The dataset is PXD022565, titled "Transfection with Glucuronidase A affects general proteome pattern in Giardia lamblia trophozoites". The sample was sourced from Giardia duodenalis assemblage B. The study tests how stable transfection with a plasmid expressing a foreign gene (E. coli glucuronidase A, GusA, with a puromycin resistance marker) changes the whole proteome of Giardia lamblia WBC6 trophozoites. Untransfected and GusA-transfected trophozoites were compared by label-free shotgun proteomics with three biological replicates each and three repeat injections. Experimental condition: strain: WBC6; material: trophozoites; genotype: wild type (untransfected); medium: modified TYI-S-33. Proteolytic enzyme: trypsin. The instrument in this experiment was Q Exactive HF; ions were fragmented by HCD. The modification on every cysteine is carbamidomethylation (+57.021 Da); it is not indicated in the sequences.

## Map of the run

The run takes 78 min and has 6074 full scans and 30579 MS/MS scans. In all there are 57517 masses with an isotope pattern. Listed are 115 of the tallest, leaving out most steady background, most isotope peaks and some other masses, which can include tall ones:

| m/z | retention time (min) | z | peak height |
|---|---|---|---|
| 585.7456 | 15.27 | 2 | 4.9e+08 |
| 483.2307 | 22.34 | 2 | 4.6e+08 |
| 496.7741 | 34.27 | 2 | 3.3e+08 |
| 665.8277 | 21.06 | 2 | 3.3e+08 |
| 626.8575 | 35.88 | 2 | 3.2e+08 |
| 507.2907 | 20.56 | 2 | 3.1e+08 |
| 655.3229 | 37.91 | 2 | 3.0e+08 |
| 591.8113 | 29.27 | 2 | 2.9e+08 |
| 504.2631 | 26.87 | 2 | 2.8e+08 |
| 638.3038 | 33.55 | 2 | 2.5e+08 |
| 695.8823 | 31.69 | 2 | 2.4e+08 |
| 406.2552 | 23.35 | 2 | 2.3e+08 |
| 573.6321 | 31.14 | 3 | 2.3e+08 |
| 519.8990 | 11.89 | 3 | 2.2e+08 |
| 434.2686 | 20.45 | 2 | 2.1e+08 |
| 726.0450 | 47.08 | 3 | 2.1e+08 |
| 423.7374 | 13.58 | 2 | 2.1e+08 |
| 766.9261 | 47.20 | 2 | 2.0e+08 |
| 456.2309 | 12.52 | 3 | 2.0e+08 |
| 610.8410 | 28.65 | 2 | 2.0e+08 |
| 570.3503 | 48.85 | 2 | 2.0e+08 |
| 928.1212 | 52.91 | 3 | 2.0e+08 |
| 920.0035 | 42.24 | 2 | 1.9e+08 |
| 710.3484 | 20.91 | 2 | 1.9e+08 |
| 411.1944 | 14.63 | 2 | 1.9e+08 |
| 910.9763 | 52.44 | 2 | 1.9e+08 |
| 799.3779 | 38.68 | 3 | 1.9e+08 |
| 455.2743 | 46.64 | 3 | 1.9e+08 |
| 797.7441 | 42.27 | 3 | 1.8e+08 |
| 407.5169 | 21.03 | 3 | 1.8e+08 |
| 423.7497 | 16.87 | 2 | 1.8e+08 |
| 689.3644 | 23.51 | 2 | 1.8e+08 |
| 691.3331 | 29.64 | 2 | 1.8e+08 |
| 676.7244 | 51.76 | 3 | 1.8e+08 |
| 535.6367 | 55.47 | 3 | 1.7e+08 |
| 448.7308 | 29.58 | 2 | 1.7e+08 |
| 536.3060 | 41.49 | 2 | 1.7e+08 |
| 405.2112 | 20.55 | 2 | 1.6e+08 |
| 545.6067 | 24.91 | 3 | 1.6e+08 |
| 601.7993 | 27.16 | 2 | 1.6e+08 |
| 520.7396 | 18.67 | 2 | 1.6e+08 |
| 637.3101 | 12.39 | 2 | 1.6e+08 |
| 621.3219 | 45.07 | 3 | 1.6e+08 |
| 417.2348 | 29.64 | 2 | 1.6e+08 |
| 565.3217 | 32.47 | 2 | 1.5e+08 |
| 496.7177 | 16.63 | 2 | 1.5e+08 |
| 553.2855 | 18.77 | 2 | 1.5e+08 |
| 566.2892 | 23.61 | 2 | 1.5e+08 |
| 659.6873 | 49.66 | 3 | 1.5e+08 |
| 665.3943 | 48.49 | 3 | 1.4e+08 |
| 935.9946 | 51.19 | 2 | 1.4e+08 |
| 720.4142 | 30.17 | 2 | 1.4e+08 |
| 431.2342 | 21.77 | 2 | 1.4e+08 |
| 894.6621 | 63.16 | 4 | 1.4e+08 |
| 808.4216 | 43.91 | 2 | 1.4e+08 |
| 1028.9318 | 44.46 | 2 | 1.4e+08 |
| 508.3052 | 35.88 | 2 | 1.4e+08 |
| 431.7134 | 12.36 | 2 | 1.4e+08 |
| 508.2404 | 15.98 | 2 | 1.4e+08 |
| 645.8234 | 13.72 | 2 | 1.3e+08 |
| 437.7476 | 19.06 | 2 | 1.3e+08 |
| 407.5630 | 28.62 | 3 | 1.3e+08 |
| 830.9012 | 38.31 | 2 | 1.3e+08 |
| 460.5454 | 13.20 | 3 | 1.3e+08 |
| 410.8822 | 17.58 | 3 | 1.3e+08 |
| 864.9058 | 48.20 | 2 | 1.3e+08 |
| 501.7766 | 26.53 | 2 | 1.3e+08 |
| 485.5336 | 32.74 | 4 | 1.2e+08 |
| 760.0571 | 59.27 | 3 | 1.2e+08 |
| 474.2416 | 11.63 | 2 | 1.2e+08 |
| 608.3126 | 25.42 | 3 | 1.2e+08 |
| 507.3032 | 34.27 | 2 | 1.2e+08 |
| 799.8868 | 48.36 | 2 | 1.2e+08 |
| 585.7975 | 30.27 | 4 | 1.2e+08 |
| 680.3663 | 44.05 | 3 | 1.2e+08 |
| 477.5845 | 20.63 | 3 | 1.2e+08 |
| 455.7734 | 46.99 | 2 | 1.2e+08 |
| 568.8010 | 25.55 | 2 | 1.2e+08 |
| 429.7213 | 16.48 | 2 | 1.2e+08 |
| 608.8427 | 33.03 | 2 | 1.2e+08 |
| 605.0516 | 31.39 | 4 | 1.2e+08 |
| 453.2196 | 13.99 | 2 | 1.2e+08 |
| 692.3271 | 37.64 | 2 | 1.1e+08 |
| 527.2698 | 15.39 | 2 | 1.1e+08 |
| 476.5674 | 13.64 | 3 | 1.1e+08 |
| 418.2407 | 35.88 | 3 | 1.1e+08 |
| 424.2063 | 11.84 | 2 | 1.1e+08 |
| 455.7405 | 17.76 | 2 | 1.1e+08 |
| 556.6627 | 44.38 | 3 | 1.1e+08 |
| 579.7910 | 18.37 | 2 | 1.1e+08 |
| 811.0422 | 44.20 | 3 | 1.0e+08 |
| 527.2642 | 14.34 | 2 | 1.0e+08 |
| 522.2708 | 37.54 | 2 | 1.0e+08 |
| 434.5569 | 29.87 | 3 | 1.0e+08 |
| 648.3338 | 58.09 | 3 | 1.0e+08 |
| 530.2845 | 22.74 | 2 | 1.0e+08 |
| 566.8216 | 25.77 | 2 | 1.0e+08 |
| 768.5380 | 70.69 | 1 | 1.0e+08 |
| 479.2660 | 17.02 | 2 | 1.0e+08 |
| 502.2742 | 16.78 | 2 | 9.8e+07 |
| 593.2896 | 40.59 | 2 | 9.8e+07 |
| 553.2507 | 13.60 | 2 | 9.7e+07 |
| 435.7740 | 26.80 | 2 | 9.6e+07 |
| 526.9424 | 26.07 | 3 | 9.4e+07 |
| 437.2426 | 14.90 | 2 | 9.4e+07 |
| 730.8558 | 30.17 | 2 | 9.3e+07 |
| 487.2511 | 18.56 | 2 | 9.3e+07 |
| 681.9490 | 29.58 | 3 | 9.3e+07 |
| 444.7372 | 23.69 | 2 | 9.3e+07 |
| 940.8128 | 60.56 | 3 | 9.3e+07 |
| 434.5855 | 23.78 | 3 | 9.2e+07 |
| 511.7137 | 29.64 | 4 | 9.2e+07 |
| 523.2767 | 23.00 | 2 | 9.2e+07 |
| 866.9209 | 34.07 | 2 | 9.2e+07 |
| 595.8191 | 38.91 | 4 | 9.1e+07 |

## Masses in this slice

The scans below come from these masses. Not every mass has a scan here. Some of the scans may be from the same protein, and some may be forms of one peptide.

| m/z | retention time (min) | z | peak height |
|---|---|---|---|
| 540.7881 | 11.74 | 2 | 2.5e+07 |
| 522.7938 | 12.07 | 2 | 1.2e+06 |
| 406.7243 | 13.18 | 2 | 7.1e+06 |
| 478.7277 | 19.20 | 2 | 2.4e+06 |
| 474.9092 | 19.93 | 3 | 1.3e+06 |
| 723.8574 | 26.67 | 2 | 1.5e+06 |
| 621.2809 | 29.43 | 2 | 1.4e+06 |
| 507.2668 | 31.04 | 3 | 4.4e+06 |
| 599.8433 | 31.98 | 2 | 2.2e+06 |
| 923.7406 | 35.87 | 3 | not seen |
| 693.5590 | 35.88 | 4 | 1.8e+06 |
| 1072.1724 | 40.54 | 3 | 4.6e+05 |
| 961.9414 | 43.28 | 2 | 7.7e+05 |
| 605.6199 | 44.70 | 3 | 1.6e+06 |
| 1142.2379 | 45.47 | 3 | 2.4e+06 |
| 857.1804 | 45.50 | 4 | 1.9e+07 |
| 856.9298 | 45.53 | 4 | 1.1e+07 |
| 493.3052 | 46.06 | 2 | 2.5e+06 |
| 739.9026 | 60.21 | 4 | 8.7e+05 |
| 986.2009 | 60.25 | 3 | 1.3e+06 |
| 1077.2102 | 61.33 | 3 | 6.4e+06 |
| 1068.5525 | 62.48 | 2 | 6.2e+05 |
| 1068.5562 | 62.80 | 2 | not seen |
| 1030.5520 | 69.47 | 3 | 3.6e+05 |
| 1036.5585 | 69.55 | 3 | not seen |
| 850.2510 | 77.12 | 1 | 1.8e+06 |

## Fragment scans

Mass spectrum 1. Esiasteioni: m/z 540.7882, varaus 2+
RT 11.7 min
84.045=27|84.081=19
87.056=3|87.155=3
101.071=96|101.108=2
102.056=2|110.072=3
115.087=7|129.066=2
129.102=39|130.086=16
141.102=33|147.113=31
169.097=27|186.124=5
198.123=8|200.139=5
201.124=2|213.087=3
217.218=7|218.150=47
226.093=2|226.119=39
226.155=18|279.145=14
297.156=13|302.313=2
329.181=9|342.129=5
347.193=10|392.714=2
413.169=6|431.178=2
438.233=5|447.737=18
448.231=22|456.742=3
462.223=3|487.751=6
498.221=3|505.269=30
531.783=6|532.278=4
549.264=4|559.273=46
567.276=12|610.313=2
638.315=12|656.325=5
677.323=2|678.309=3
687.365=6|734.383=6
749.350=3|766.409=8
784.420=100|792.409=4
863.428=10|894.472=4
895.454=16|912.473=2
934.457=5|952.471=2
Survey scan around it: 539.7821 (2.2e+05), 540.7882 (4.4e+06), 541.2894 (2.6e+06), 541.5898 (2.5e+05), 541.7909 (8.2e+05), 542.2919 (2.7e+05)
Possible sequences:
1. APQPKPDEAK (near certain, 99%)
Peak labels:
84.045 Imm-E-H2O
84.081 Imm-K-NH3
101.071 Imm-Q
101.108 Imm-K
102.056 Imm-E
129.102 y1-H2O
130.086 y1-NH3
141.102 a2
147.113 y1
169.097 b2
198.123 int PQ-CO
200.139 y2-H2O
201.124 y2-NH3
213.087 int PD
218.150 y2
226.119 int PQ
226.155 int PK
279.145 b3-H2O
297.156 b3
329.181 y3-H2O
342.129 int PDE
347.193 y3
392.714 y7^2
413.169 int PDEA
438.233 int PKPD
447.737 y8-H2O^2
448.231 y8-NH3^2
456.742 y8^2
462.223 y4
505.269 y9^2
531.783 p-H2O^2
532.278 p-NH3^2
559.273 y5
567.276 int PKPDE
638.315 int PKPDEA
687.365 y6
734.383 b7
766.409 y7-H2O
784.420 y7
863.428 b8
894.472 y8-H2O
895.454 y8-NH3
912.473 y8
934.457 b9

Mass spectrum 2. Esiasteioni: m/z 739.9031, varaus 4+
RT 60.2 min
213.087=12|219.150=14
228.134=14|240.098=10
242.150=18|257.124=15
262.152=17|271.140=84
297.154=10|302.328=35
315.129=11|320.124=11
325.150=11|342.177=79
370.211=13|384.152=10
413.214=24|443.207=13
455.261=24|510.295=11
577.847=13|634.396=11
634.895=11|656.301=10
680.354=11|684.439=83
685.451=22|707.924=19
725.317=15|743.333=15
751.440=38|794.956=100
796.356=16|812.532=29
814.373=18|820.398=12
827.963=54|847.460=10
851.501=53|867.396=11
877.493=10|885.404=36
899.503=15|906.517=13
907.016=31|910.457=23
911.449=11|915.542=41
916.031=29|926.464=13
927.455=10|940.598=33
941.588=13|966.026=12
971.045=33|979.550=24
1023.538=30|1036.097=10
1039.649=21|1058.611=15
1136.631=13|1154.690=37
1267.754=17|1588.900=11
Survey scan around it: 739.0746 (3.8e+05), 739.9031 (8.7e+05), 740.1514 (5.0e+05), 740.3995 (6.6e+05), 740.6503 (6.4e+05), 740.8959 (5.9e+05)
Possible sequences:
1. AAQAAGDASAALQQLSSFIDVQKPILVSR isolated at M+1 (near certain, 99%)
Peak labels:
228.134 int VQ
242.150 int LQ
257.124 int QQ
262.152 y2
271.140 b3
315.129 int AAGD
325.150 b4-NH3
342.177 b4
370.211 int LQQ
413.214 b5
577.847 y10^2
634.396 y11^2
634.895 y11^2+i
656.301 b8
684.439 y6
707.924 y12^2
725.317 b9-H2O
743.333 b9
751.440 y13^2
794.956 y14^2
796.356 b10-H2O
812.532 y7
814.373 b10
851.501 y15^2
867.396 b11-H2O
885.404 b11
906.517 y16-H2O^2
907.016 y16-NH3^2
940.598 y8
971.045 y17-NH3^2
979.550 y17^2
1036.097 y18^2
1039.649 y9
1154.690 y10
1267.754 y11
1588.900 y14

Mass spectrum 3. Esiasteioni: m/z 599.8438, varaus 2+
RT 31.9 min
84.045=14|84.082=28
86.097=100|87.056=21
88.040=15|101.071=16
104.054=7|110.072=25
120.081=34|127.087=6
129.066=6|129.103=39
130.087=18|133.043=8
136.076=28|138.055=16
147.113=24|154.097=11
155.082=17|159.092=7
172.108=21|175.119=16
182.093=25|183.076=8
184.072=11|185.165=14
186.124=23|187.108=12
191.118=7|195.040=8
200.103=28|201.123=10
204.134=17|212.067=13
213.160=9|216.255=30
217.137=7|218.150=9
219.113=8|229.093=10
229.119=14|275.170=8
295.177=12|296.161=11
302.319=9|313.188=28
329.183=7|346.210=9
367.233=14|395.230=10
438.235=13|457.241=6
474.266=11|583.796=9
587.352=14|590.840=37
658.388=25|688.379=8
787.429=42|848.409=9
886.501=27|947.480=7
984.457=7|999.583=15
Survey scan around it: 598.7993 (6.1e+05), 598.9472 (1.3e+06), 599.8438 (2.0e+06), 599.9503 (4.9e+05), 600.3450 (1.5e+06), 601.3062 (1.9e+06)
Possible sequences:
1. QALVEALQQAK (near certain, 99%)
Peak labels:
84.045 Imm-E-H2O
84.082 Imm-K-NH3
86.097 Imm-L/I
101.071 a1
129.103 y1-H2O
130.087 y1-NH3
147.113 y1
172.108 a2
182.093 b2-H2O
183.076 b2-NH3
185.165 int LV-CO
200.103 b2
201.123 y2-NH3
213.160 int LV
218.150 y2
229.119 int VE
295.177 b3-H2O
296.161 b3-NH3
313.188 b3
329.183 y3-NH3
346.210 y3
395.230 b4-NH3
457.241 y4-NH3
474.266 y4
587.352 y5
590.840 p-H2O^2
658.388 y6
787.429 y7
886.501 y8
999.583 y9
Probable second peptide in the scan: NNNSEAFAVCHIYAGK (3+, m/z 598.95): y2 204.134, b2 229.093, y3 275.170, y4 438.235, y6 688.379, y7 848.409, y8 947.480

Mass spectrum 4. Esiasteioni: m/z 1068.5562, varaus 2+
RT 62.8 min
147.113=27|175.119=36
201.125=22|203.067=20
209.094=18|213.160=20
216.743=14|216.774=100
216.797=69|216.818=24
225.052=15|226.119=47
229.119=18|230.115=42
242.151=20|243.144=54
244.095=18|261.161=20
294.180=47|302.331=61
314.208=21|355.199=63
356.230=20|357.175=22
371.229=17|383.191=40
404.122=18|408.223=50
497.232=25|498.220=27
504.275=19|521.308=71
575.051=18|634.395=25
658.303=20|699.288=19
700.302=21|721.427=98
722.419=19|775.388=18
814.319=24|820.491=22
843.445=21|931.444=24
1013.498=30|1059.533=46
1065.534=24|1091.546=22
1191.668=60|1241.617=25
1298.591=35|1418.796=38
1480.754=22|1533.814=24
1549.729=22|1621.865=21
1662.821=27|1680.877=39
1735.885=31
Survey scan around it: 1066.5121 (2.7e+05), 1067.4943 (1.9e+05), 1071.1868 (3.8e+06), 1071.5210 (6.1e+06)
Possible sequences:
1. QTGIDSDGGLGSNLVSILNKF isolated at M+1 (near certain, 99%)
Peak labels:
230.115 b2
294.180 y2
314.208 int SIL
356.230 int LNK
383.191 b4-NH3
408.223 y3
497.232 b5-H2O
498.220 b5-NH3
504.275 y4-NH3
521.308 y4
634.395 y5
699.288 b7-H2O
721.427 y6
814.319 b9-NH3
820.491 y7
1059.533 p-NH3^2
1191.668 y11
1298.591 b14-NH3
1418.796 y14
1533.814 y15
1735.885 y17

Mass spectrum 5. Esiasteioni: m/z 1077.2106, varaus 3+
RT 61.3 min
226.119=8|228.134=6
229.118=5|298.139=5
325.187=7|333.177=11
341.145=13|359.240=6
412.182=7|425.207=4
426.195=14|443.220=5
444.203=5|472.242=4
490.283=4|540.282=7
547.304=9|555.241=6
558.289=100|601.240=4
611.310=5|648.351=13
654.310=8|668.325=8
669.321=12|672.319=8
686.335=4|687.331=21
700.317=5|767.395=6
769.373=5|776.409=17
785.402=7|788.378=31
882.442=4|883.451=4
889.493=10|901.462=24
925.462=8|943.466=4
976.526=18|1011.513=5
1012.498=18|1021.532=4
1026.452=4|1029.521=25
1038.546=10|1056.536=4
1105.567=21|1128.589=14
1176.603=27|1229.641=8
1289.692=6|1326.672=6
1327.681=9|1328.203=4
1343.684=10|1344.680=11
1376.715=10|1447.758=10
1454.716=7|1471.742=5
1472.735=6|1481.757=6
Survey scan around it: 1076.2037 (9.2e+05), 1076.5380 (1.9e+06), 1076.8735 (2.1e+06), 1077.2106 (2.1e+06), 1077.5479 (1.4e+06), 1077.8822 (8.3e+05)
Possible sequences:
1. EVSQMSEALVLHEQTVASLAESLQTGMALR isolated at M+1 (very likely, 95%)
Peak labels:
229.118 b2
298.139 b3-H2O
359.240 y3
426.195 b4-H2O
444.203 b4
490.283 y4
547.304 y5
648.351 y6
654.310 b12-NH3^2
776.409 y7
882.442 b16-H2O^2
889.493 y8
976.526 y9
1021.532 y19^2
1105.567 y10
1176.603 y11
1289.692 y12
1327.681 y25^2
1376.715 y13
1447.758 y14

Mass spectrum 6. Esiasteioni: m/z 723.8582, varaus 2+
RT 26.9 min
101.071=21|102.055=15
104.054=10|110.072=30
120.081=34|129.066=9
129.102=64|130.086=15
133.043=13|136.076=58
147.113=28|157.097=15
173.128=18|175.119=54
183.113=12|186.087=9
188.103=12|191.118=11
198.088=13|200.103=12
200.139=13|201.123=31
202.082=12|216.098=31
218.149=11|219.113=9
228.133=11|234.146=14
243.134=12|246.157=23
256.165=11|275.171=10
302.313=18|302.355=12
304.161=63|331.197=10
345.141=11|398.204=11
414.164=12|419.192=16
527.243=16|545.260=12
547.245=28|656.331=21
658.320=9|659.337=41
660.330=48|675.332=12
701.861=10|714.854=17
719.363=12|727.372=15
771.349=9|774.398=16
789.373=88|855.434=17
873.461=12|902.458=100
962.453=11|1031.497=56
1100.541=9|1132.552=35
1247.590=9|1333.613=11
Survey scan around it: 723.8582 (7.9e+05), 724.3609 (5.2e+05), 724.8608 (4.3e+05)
Possible sequences:
1. LSNTEIELQDER (near certain, 99%)
Peak labels:
101.071 Imm-Q
102.055 Imm-E
173.128 a2
175.119 y1
183.113 b2-H2O
188.103 int NT-CO
198.088 int NT-H2O
201.123 b2
202.082 int SN
216.098 int NT
243.134 int EI
304.161 y2
345.141 int NTE
398.204 b4-H2O
419.192 y3
527.243 b5-H2O
545.260 b5
547.245 y4
660.330 y5
714.854 p-H2O^2
789.373 y6
902.458 y7
1031.497 y8
1132.552 y9
1333.613 y11

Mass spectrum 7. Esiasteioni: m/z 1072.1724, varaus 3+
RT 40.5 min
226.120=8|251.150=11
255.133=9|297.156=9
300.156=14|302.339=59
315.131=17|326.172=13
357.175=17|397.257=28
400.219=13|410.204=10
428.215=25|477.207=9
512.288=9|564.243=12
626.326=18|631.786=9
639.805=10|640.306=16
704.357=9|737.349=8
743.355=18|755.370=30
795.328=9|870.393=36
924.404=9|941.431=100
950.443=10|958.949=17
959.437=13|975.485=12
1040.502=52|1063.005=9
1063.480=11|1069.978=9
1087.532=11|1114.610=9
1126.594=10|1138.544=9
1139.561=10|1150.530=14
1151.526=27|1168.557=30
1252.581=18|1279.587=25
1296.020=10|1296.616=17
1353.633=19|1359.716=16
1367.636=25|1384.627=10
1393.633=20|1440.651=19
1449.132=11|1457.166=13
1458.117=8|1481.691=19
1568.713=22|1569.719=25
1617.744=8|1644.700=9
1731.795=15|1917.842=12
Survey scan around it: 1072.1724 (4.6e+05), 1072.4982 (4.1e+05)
Possible sequences:
1. DALGAYLDRYNTSQYNAQQVADENDHLK isolated at M+2 (very likely, 95%)
Peak labels:
251.150 int HL
300.156 b3
357.175 b4
397.257 y3
400.219 a5
410.204 b5-H2O
428.215 b5
477.207 int QYNA
512.288 y4
626.326 y5
639.805 y11-H2O^2
640.306 y11-NH3^2
704.357 b7
737.349 y6-H2O
755.370 y6
870.393 y7
924.404 y8-NH3
941.431 y8
950.443 b17-NH3^2
958.949 b17^2
975.485 b9
1040.502 y9
1138.544 b10
1150.530 y10-H2O
1151.526 y10-NH3
1168.557 y10
1252.581 b11
1279.587 y11-NH3
1296.616 y11
1353.633 b12
1367.636 y12
1384.627 y23-NH3^2
1440.651 b13
1457.166 y25^2
1481.691 y13
1568.713 b14
1569.719 b14+i
1731.795 b15

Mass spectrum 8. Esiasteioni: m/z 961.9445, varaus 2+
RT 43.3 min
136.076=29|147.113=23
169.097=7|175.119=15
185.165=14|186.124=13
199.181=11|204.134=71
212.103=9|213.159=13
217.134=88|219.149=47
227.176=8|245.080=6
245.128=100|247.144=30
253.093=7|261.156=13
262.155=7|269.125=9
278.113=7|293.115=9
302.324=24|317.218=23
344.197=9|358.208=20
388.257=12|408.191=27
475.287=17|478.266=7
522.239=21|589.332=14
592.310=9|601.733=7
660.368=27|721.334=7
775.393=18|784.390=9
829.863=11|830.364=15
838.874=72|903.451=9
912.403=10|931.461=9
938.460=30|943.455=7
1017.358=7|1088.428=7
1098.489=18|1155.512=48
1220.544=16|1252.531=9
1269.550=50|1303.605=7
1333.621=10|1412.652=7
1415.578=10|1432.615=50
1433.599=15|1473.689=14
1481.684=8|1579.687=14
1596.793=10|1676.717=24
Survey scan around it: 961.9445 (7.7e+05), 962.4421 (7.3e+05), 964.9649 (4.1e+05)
Possible sequences:
1. VFPFYNGCYDANSAIGK (near certain, 99%)
Peak labels:
136.076 Imm-Y
147.113 y1
186.124 y2-H2O
204.134 y2
217.134 int FP-CO
219.149 a2
245.128 int FP
247.144 b2
278.113 int YN
317.218 y3
344.197 b3
388.257 y4
408.191 int PFY
475.287 y5
522.239 int PFYN
589.332 y6
660.368 y7
775.393 y8
829.863 y15-H2O^2
830.364 y15-NH3^2
838.874 y15^2
912.403 y16^2
938.460 y9
1098.489 y10
1155.512 y11
1252.531 y12-NH3
1269.550 y12
1415.578 y13-NH3
1432.615 y13
1579.687 y14

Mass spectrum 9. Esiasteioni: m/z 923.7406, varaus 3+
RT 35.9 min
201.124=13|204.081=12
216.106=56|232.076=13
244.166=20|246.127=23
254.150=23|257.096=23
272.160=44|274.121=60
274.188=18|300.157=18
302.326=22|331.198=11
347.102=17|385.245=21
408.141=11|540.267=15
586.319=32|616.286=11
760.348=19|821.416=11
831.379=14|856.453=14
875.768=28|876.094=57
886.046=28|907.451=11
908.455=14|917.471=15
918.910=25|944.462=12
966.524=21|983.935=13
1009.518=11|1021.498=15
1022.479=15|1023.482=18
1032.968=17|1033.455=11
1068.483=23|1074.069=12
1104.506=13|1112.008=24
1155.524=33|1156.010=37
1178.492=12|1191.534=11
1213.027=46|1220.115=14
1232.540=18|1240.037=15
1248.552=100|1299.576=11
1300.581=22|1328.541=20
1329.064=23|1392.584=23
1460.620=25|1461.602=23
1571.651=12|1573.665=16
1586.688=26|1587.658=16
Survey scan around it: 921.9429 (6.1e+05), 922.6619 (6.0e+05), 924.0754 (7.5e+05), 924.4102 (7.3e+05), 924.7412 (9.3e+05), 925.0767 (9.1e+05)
Possible sequences:
1. ICADSSAVEHIGHCGACLAGYETYK (near certain, 99%)
Peak labels:
246.127 a2
274.121 b2
300.157 int AVE
347.102 int CAD
540.267 y4
760.348 y6
831.379 y7
886.046 y24^3
918.910 y16^2
944.462 y8
1032.968 y18^2
1068.483 y19^2
1104.506 y9
1112.008 y20^2
1155.524 y21^2
1213.027 y22^2
1232.540 y11
1240.037 y23-NH3^2
1248.552 y23^2
1328.541 y24^2
1392.584 y12
1586.688 y14

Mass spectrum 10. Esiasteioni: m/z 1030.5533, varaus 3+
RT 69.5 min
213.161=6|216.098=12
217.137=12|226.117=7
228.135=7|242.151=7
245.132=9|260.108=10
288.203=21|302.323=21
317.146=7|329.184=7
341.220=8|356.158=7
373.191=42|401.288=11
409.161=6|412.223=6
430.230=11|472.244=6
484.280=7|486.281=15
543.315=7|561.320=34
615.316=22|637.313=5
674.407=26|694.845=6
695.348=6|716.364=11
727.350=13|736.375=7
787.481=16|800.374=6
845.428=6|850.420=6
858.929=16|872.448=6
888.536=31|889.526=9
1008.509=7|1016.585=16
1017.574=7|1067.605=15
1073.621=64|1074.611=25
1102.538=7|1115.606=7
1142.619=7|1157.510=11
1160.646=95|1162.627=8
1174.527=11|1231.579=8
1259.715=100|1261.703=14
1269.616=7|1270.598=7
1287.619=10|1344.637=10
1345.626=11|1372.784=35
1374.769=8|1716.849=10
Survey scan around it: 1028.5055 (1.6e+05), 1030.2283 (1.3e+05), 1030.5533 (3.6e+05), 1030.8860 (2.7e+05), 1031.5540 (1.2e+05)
Possible sequences:
1. LMQLETENNTLTTNLIVSGQTILCLLR isolated at M+1 (near certain, 99%)
Peak labels:
213.161 int IV
216.098 int NT
217.137 a2
228.135 int NL
242.151 int QL
245.132 b2
260.108 int MQ
288.203 y2
317.146 int TTN
329.184 int NTL
341.220 int NLI
356.158 b3-NH3
373.191 b3
401.288 y3
430.230 int NTLT
486.281 b4
561.320 y4
615.316 b5
674.407 y5
716.364 b6
787.481 y6
888.536 y7
1016.585 y8
1073.621 y9
1142.619 y10-H2O
1157.510 b10-NH3
1160.646 y10
1174.527 b10
1259.715 y11
1269.616 b11-H2O
1270.598 b11-NH3
1287.619 b11
1372.784 y12
1716.849 b15

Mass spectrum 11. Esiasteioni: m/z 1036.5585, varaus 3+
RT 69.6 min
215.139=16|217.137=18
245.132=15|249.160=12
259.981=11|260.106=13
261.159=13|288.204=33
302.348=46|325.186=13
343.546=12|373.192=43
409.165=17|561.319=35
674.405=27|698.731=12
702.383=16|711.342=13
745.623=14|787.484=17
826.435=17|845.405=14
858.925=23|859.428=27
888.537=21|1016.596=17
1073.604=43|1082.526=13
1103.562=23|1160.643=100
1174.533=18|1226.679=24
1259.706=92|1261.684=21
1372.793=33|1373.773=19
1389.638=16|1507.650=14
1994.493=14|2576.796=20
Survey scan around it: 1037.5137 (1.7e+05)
Possible sequences:
1. LM[Oxidation]QLETENNTLTTNLIVSGQTILCLLR isolated at M+3 (likely, 80%)
Peak labels:
215.139 int TL
288.204 y2
325.186 b3-CH4SO
561.319 y4
674.405 y5
787.484 y6
888.537 y7
1016.596 y8
1073.604 y9
1160.643 y10
1259.706 y11
1372.793 y12

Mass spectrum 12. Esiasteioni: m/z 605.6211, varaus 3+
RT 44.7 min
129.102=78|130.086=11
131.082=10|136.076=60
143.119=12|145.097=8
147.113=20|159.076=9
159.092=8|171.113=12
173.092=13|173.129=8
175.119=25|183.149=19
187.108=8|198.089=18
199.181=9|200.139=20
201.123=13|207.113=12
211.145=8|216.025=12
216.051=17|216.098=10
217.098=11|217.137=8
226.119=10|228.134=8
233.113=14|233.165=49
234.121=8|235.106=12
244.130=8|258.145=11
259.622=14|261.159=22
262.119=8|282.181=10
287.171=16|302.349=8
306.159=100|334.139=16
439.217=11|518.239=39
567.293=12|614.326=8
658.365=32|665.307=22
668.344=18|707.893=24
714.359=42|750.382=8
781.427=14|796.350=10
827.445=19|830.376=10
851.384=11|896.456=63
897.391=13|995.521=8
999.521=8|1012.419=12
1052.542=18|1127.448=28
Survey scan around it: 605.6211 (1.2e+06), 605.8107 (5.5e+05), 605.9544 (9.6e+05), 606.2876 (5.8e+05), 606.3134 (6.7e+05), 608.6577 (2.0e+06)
Possible sequences:
1. IFADLKDDTMFPDMR (near certain, 99%)
Peak labels:
175.119 y1
233.165 a2
259.622 y4^2
261.159 b2
306.159 y2
334.139 int FAD
518.239 y4
665.307 y5
796.350 y6
851.384 y14^2
897.391 y7
1012.419 y8
1127.448 y9
Probable second peptide in the scan: ASGVDLTCFLK (2+, m/z 605.81): y1 147.113, b2 159.076, b3 216.098, y4 567.293, y5 668.344, y6 781.427, y7 896.456, y8 995.521, y9 1052.542

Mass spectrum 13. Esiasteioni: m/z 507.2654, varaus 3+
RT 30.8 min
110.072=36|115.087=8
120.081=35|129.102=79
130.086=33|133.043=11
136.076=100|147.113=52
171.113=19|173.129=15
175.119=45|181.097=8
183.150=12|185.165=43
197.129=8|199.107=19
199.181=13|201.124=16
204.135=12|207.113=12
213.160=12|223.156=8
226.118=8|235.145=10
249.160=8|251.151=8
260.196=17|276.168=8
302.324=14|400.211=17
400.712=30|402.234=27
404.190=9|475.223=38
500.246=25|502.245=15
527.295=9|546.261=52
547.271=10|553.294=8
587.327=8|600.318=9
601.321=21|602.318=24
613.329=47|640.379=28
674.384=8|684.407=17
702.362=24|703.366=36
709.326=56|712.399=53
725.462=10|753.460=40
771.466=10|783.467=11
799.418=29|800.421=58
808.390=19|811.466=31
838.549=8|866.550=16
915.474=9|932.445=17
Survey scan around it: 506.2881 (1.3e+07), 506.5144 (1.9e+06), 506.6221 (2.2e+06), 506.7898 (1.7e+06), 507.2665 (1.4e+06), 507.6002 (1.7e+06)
Possible sequences:
1. LRDDLVVYAANDR (near certain, 99%)
Peak labels:
136.076 Imm-Y
175.119 y1
404.190 y3
475.223 y4
500.246 b4
546.261 y5
613.329 b5
684.407 a6
709.326 y6
712.399 b6
783.467 a7
808.390 y7
811.466 b7

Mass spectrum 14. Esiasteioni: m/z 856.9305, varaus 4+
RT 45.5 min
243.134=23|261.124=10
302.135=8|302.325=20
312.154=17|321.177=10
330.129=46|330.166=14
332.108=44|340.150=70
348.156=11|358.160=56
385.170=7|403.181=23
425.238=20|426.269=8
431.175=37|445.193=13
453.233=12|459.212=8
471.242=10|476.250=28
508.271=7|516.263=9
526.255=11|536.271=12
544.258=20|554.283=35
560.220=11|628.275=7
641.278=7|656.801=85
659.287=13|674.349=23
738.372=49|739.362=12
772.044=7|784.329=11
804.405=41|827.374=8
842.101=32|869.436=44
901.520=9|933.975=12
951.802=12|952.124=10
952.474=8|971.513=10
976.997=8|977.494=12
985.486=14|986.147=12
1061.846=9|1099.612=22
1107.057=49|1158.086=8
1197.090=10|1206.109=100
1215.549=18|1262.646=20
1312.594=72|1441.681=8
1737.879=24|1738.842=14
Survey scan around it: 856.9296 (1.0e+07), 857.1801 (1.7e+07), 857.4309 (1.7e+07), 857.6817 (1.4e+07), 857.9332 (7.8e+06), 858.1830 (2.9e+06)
Possible sequences:
1. ELDLTDDVLPTPYSKPSIKPPQYAQCFSSK (near certain, 99%)
Peak labels:
243.134 b2
261.124 int PY
321.177 y3
330.129 int DDV
330.166 a3
332.108 int TDD
340.150 b3-H2O
348.156 int PYS
358.160 b3
425.238 int DVLP
426.269 int KPSI
431.175 int TDDV
445.193 int DLTD
453.233 b4-H2O
471.242 b4
476.250 int PYSK
554.283 b5-H2O
628.275 y5
656.801 y11^2
674.349 int PTPYSK
738.372 y19^3
772.044 y20^3
784.329 b7-H2O
804.405 y21^3
827.374 y7
842.101 y22^3
869.436 y15^2
951.802 y25^3
976.997 y17^2
977.494 y17^2+i
985.486 y26^3
1107.057 y19^2
1197.090 y21-H2O^2
1206.109 y21^2
1215.549 y10
1262.646 y22^2
1312.594 y11
1737.879 y15

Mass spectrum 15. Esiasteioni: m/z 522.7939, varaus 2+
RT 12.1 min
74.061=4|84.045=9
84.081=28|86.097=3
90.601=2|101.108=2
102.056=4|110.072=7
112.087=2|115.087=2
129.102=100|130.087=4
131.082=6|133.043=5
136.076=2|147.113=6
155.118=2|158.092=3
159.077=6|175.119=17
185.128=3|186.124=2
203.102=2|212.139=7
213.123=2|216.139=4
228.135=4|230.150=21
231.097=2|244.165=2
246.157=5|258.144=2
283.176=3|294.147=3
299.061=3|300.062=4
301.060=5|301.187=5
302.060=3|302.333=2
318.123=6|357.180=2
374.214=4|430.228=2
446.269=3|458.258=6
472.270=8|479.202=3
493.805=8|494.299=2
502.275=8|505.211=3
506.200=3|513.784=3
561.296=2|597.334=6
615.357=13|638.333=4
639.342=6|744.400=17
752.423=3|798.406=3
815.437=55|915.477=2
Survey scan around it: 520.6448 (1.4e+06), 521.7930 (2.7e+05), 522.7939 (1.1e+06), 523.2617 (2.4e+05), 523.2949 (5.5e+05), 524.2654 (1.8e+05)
Possible sequences:
1. TKAELQQAR (near certain, 99%)
Peak labels:
74.061 a1
84.045 Imm-E-H2O
84.081 Imm-K-NH3
86.097 Imm-L/I
101.108 Imm-K
102.056 Imm-E
112.087 Imm-R-NH3
158.092 y1-NH3
175.119 y1
212.139 b2-H2O
213.123 b2-NH3
230.150 b2
246.157 y2
283.176 b3-H2O
301.187 b3
374.214 y3
430.228 b4
472.270 y8^2
502.275 y4
513.784 p-H2O^2
615.357 y5
744.400 y6
798.406 y7-NH3
815.437 y7

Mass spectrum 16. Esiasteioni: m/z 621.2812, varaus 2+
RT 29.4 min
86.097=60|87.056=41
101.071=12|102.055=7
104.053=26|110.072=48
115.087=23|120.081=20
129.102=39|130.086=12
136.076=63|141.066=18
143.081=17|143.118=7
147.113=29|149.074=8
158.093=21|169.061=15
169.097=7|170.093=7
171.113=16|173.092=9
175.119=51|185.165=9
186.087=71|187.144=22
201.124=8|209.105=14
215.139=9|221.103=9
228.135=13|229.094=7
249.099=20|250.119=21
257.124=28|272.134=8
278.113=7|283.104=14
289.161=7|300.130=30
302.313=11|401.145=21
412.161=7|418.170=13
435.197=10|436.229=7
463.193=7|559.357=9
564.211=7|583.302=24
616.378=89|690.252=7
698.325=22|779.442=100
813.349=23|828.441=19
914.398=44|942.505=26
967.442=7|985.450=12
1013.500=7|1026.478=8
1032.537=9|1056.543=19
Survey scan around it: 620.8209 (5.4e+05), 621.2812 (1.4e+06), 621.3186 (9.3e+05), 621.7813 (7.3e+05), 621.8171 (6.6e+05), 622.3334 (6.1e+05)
Possible sequences:
1. AANATDDFFNR (near certain, 99%)
Peak labels:
87.056 Imm-N
115.087 a2
120.081 Imm-F
143.081 b2
158.093 y1-NH3
175.119 y1
257.124 b3
272.134 y2-NH3
289.161 y2
436.229 y3
583.302 y4
698.325 y5
813.349 y6
914.398 y7
Probable second peptide in the scan: ANNYYGGTILR (2+, m/z 621.32): b2 186.087, b3 300.130, b4 463.193, y5 559.357, y6 616.378, y7 779.442, y8 942.505, y9 1056.543

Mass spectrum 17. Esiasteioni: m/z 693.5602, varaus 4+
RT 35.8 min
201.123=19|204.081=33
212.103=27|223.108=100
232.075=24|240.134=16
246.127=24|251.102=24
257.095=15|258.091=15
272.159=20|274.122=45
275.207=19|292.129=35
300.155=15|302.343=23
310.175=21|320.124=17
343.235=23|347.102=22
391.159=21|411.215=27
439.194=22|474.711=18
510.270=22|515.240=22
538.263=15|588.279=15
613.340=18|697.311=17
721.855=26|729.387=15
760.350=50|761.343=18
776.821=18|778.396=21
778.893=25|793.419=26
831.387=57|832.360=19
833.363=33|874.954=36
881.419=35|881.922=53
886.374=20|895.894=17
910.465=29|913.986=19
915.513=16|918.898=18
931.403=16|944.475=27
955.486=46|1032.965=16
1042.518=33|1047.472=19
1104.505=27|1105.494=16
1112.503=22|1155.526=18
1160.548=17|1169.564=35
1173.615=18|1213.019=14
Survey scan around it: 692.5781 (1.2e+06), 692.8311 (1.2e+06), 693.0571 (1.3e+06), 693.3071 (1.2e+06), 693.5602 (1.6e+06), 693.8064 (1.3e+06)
Possible sequences:
1. ICADSSAVEHIGHCGACLAGYETYK isolated at M+2 (very likely, 90%)
Peak labels:
246.127 a2
274.122 b2
292.129 int AGY
300.155 int AVE
310.175 y2
347.102 int CAD
588.279 y10^2
760.350 y6
831.387 y7
833.363 b16^2
918.898 y16^2
944.475 y8
1032.965 y18^2
1104.505 y9
1155.526 y21^2
1213.019 y22^2

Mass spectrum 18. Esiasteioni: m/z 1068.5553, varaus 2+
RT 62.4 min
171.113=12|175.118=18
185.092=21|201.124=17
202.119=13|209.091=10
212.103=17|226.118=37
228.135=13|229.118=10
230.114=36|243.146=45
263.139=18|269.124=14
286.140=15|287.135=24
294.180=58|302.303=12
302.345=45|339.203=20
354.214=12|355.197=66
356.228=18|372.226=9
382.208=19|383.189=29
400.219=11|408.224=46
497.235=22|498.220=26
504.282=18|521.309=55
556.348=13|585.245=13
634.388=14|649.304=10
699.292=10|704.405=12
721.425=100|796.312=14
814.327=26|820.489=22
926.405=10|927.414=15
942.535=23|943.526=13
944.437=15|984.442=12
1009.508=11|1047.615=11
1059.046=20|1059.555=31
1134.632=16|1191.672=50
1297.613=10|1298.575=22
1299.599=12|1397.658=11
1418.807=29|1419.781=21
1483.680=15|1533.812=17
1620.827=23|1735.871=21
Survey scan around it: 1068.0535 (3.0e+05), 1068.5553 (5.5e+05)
Possible sequences:
1. QTGIDSDGGLGSNLVSILNKF isolated at M+1 (near certain, 99%)
Peak labels:
171.113 int GI
201.124 int SI
202.119 a2
212.103 b2-H2O
228.135 int NL
229.118 int ID
230.114 b2
243.146 int NK
269.124 b3-H2O
286.140 int GID
287.135 b3
294.180 y2
356.228 int LNK
372.226 a4
382.208 b4-H2O
383.189 b4-NH3
400.219 b4
408.224 y3
497.235 b5-H2O
498.220 b5-NH3
504.282 y4-NH3
521.309 y4
585.245 b6-NH3
634.388 y5
699.292 b7-H2O
704.405 y6-NH3
721.425 y6
814.327 b9-NH3
820.489 y7
926.405 b10-H2O
927.414 b10-NH3
944.437 b10
984.442 b11-NH3
1047.615 y9
1059.046 p-H2O^2
1059.555 p-NH3^2
1134.632 y10
1191.672 y11
1297.613 b14-H2O
1298.575 b14-NH3
1397.658 b15-NH3
1418.807 y14
1483.680 b16-H2O
1533.812 y15
1735.871 y17

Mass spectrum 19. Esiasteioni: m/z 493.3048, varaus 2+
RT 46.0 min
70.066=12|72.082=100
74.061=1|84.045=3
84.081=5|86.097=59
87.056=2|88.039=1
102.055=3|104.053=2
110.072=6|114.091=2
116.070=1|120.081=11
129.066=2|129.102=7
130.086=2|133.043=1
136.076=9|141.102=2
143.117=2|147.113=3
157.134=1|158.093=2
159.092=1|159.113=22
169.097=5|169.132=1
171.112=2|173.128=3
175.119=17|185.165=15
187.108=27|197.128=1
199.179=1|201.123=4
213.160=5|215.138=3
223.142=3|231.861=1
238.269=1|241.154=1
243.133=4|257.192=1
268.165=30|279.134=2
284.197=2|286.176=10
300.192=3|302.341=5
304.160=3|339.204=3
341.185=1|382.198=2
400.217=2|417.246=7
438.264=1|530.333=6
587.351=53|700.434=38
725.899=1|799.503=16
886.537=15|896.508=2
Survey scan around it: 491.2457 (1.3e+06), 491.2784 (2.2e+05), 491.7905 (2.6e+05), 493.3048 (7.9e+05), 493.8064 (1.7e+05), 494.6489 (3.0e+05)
Possible sequences:
1. VSVLGLLER (near certain, 99%)
Peak labels:
72.082 Imm-V
84.045 Imm-E-H2O
86.097 Imm-L/I
102.055 Imm-E
143.117 int LG-CO
158.093 y1-NH3
159.113 a2
169.097 b2-H2O
171.112 int LG
175.119 y1
185.165 int VL-CO
187.108 b2
213.160 int VL
215.138 int LE-CO
243.133 int LE
268.165 b3-H2O
284.197 int LGL
286.176 b3
300.192 int SVL
304.160 y2
400.217 y3-NH3
417.246 y3
530.333 y4
587.351 y5
700.434 y6
799.503 y7
886.537 y8

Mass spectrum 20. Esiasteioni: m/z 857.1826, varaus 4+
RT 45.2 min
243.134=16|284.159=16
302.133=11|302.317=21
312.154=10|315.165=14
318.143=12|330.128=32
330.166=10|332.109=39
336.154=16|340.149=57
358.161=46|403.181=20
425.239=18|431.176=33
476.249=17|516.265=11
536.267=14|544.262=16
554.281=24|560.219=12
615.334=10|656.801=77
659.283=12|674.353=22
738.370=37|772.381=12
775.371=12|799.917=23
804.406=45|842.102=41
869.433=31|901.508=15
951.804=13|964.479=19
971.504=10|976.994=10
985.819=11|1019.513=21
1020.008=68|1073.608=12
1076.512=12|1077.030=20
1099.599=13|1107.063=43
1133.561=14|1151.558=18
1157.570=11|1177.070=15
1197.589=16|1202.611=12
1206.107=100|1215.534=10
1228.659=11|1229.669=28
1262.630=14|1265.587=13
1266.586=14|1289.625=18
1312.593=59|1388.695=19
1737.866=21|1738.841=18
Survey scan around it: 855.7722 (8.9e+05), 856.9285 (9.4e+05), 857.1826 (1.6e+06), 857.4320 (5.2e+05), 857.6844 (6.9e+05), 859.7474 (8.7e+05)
Possible sequences:
1. ELDLTDDVLPTPYSKPSIKPPQYAQCFSSK isolated at M+1 (very likely, 90%)
Peak labels:
243.134 b2
330.128 int DDV
330.166 a3
332.109 int TDD
340.149 b3-H2O
358.161 b3
425.239 int DVLP
431.176 int TDDV
476.249 int PYSK
554.281 b5-H2O
656.801 y11^2
674.353 int PTPYSK
738.370 y19^3
804.406 y21^3
842.102 y22^3
869.433 y15^2
951.804 y25^3
976.994 y17^2
1107.063 y19^2
1157.570 y20^2
1197.589 y21-NH3^2
1206.107 y21^2
1215.534 y10
1262.630 y22^2
1312.593 y11
1737.866 y15

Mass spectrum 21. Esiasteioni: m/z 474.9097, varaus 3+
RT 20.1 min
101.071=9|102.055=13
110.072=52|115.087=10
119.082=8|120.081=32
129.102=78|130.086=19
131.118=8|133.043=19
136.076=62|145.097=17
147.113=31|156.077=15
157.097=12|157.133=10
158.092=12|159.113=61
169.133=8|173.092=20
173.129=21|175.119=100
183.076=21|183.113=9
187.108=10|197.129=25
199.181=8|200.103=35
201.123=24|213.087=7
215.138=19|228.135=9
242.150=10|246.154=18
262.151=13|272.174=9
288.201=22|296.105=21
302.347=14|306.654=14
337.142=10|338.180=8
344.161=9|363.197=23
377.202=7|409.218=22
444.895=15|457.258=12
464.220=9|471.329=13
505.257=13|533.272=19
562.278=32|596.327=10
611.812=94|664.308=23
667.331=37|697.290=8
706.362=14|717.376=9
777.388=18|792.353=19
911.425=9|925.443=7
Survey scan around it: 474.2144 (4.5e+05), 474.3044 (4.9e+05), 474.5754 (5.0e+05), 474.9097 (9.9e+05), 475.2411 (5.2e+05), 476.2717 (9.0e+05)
Possible sequences:
1. AQVNSLREDYAR isolated at M+1 (near certain, 99%)
Peak labels:
101.071 Imm-Q
102.055 Imm-E
136.076 Imm-Y
158.092 y1-NH3
175.119 y1
183.076 b2-NH3
200.103 b2
246.154 y2
409.218 y3
505.257 y8^2
562.278 y9^2
611.812 y10^2
667.331 y11-NH3^2

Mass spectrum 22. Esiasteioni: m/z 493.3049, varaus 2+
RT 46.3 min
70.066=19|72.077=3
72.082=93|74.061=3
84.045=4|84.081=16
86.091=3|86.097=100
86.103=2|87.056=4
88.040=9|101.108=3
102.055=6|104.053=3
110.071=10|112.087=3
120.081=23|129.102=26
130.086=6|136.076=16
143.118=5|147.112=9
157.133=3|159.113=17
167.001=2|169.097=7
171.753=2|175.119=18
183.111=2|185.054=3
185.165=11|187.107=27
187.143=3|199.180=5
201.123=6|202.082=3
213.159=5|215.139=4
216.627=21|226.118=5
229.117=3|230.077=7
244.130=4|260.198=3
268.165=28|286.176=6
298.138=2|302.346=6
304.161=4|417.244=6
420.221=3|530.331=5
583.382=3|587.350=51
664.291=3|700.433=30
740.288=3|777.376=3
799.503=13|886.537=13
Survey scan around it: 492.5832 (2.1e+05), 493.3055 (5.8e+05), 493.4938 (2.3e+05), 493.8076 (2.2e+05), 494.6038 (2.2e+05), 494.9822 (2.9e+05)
Same precursor as scan 19 and at about the same time. Shared peaks include scan 19's y1, y2, y3, y4, y5, y6, y7 and y8.
Possible sequences:
1. VSVLGLLER (near certain, 99%)
Peak labels:
72.082 Imm-V
84.045 Imm-E-H2O
86.097 Imm-L/I
102.055 Imm-E
112.087 Imm-R-NH3
159.113 a2
169.097 b2-H2O
175.119 y1
185.165 int VL-CO
187.107 b2
213.159 int VL
268.165 b3-H2O
286.176 b3
304.161 y2
417.244 y3
530.331 y4
587.350 y5
700.433 y6
799.503 y7
886.537 y8

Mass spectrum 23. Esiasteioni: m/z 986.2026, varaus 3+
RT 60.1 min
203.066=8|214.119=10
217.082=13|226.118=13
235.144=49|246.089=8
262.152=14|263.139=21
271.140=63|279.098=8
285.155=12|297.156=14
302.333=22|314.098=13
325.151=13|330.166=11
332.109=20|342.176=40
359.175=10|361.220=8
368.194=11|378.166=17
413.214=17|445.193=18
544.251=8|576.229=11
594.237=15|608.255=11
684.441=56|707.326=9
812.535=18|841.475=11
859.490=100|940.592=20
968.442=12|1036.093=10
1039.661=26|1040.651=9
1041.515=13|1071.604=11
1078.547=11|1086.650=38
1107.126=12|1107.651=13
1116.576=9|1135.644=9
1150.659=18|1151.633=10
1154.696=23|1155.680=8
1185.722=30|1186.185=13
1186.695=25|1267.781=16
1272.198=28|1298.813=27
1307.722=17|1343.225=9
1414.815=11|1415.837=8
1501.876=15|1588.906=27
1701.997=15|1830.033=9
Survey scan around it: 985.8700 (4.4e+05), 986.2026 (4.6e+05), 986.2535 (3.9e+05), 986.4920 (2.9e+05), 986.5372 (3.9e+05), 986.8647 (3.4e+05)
Possible sequences:
1. AAQAAGDASAALQQLSSFIDVQKPILVSR isolated at M+1 (near certain, 99%)
Peak labels:
262.152 y2
271.140 b3
325.151 b4-NH3
342.176 b4
361.220 y3
413.214 b5
684.441 y6
812.535 y7
940.592 y8
1036.093 y18^2
1039.661 y9
1071.604 y19^2
1107.126 y20^2
1150.659 y21^2
1154.696 y10
1186.185 y22^2
1186.695 y22^2+i
1267.781 y11
1272.198 y24^2
1307.722 y25^2
1343.225 y26^2
1414.815 y12
1501.876 y13
1588.906 y14
1701.997 y15
1830.033 y16

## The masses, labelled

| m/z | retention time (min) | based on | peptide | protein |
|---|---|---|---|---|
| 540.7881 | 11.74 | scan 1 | APQPKPDEAK | - |
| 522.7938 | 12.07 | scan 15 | TKAELQQAR | Chromosome segregation protein SMC/ coiled-coil protein (A0A132P0H9) |
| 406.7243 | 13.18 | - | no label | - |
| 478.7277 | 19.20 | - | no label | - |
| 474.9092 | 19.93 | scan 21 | AQVNSLREDYAR isolated at M+1 | Chromosome segregation protein SMC/ coiled-coil protein (A0A132P0H9) |
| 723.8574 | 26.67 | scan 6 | LSNTEIELQDER | Chromosome segregation protein SMC/ coiled-coil protein (A0A132P0H9) |
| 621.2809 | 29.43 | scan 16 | AANATDDFFNR | - |
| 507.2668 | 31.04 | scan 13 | LRDDLVVYAANDR | - |
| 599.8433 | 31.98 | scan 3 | QALVEALQQAK | Chromosome segregation protein SMC/ coiled-coil protein (A0A132P0H9) |
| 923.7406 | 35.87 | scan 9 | ICADSSAVEHIGHCGACLAGYETYK | - |
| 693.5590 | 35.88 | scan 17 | ICADSSAVEHIGHCGACLAGYETYK isolated at M+2 | - |
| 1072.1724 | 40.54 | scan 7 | DALGAYLDRYNTSQYNAQQVADENDHLK isolated at M+2 | - |
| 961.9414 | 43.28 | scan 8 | VFPFYNGCYDANSAIGK | - |
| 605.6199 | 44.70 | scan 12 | IFADLKDDTMFPDMR | - |
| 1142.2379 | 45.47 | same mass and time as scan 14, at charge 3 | ELDLTDDVLPTPYSKPSIKPPQYAQCFSSK | - |
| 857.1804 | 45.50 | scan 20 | ELDLTDDVLPTPYSKPSIKPPQYAQCFSSK isolated at M+1 | - |
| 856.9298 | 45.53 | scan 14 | ELDLTDDVLPTPYSKPSIKPPQYAQCFSSK | - |
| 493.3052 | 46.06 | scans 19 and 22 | VSVLGLLER | - |
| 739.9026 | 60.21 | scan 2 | AAQAAGDASAALQQLSSFIDVQKPILVSR isolated at M+1 | - |
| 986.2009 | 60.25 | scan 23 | AAQAAGDASAALQQLSSFIDVQKPILVSR isolated at M+1 | - |
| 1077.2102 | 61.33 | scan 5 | EVSQMSEALVLHEQTVASLAESLQTGMALR isolated at M+1 | - |
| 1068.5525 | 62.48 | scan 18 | QTGIDSDGGLGSNLVSILNKF isolated at M+1 | - |
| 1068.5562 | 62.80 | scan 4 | QTGIDSDGGLGSNLVSILNKF isolated at M+1 | - |
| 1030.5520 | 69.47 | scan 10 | LMQLETENNTLTTNLIVSGQTILCLLR isolated at M+1 | Chromosome segregation protein SMC/ coiled-coil protein (A0A132P0H9) |
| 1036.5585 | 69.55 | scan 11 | LM[Oxidation]QLETENNTLTTNLIVSGQTILCLLR isolated at M+3 (uncertain) | Chromosome segregation protein SMC/ coiled-coil protein (A0A132P0H9), if the peptide is right |
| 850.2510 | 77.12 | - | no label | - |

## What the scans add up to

- Scans 3, 6, 10, 15 and 21: 5 peptides of Chromosome segregation protein SMC/ coiled-coil protein (QR46_0132, A0A132P0H9). These scans cover residues 142-164, 190-201, 273-281 and 615-641 of its 1220 residues. Scan 11 may belong here too.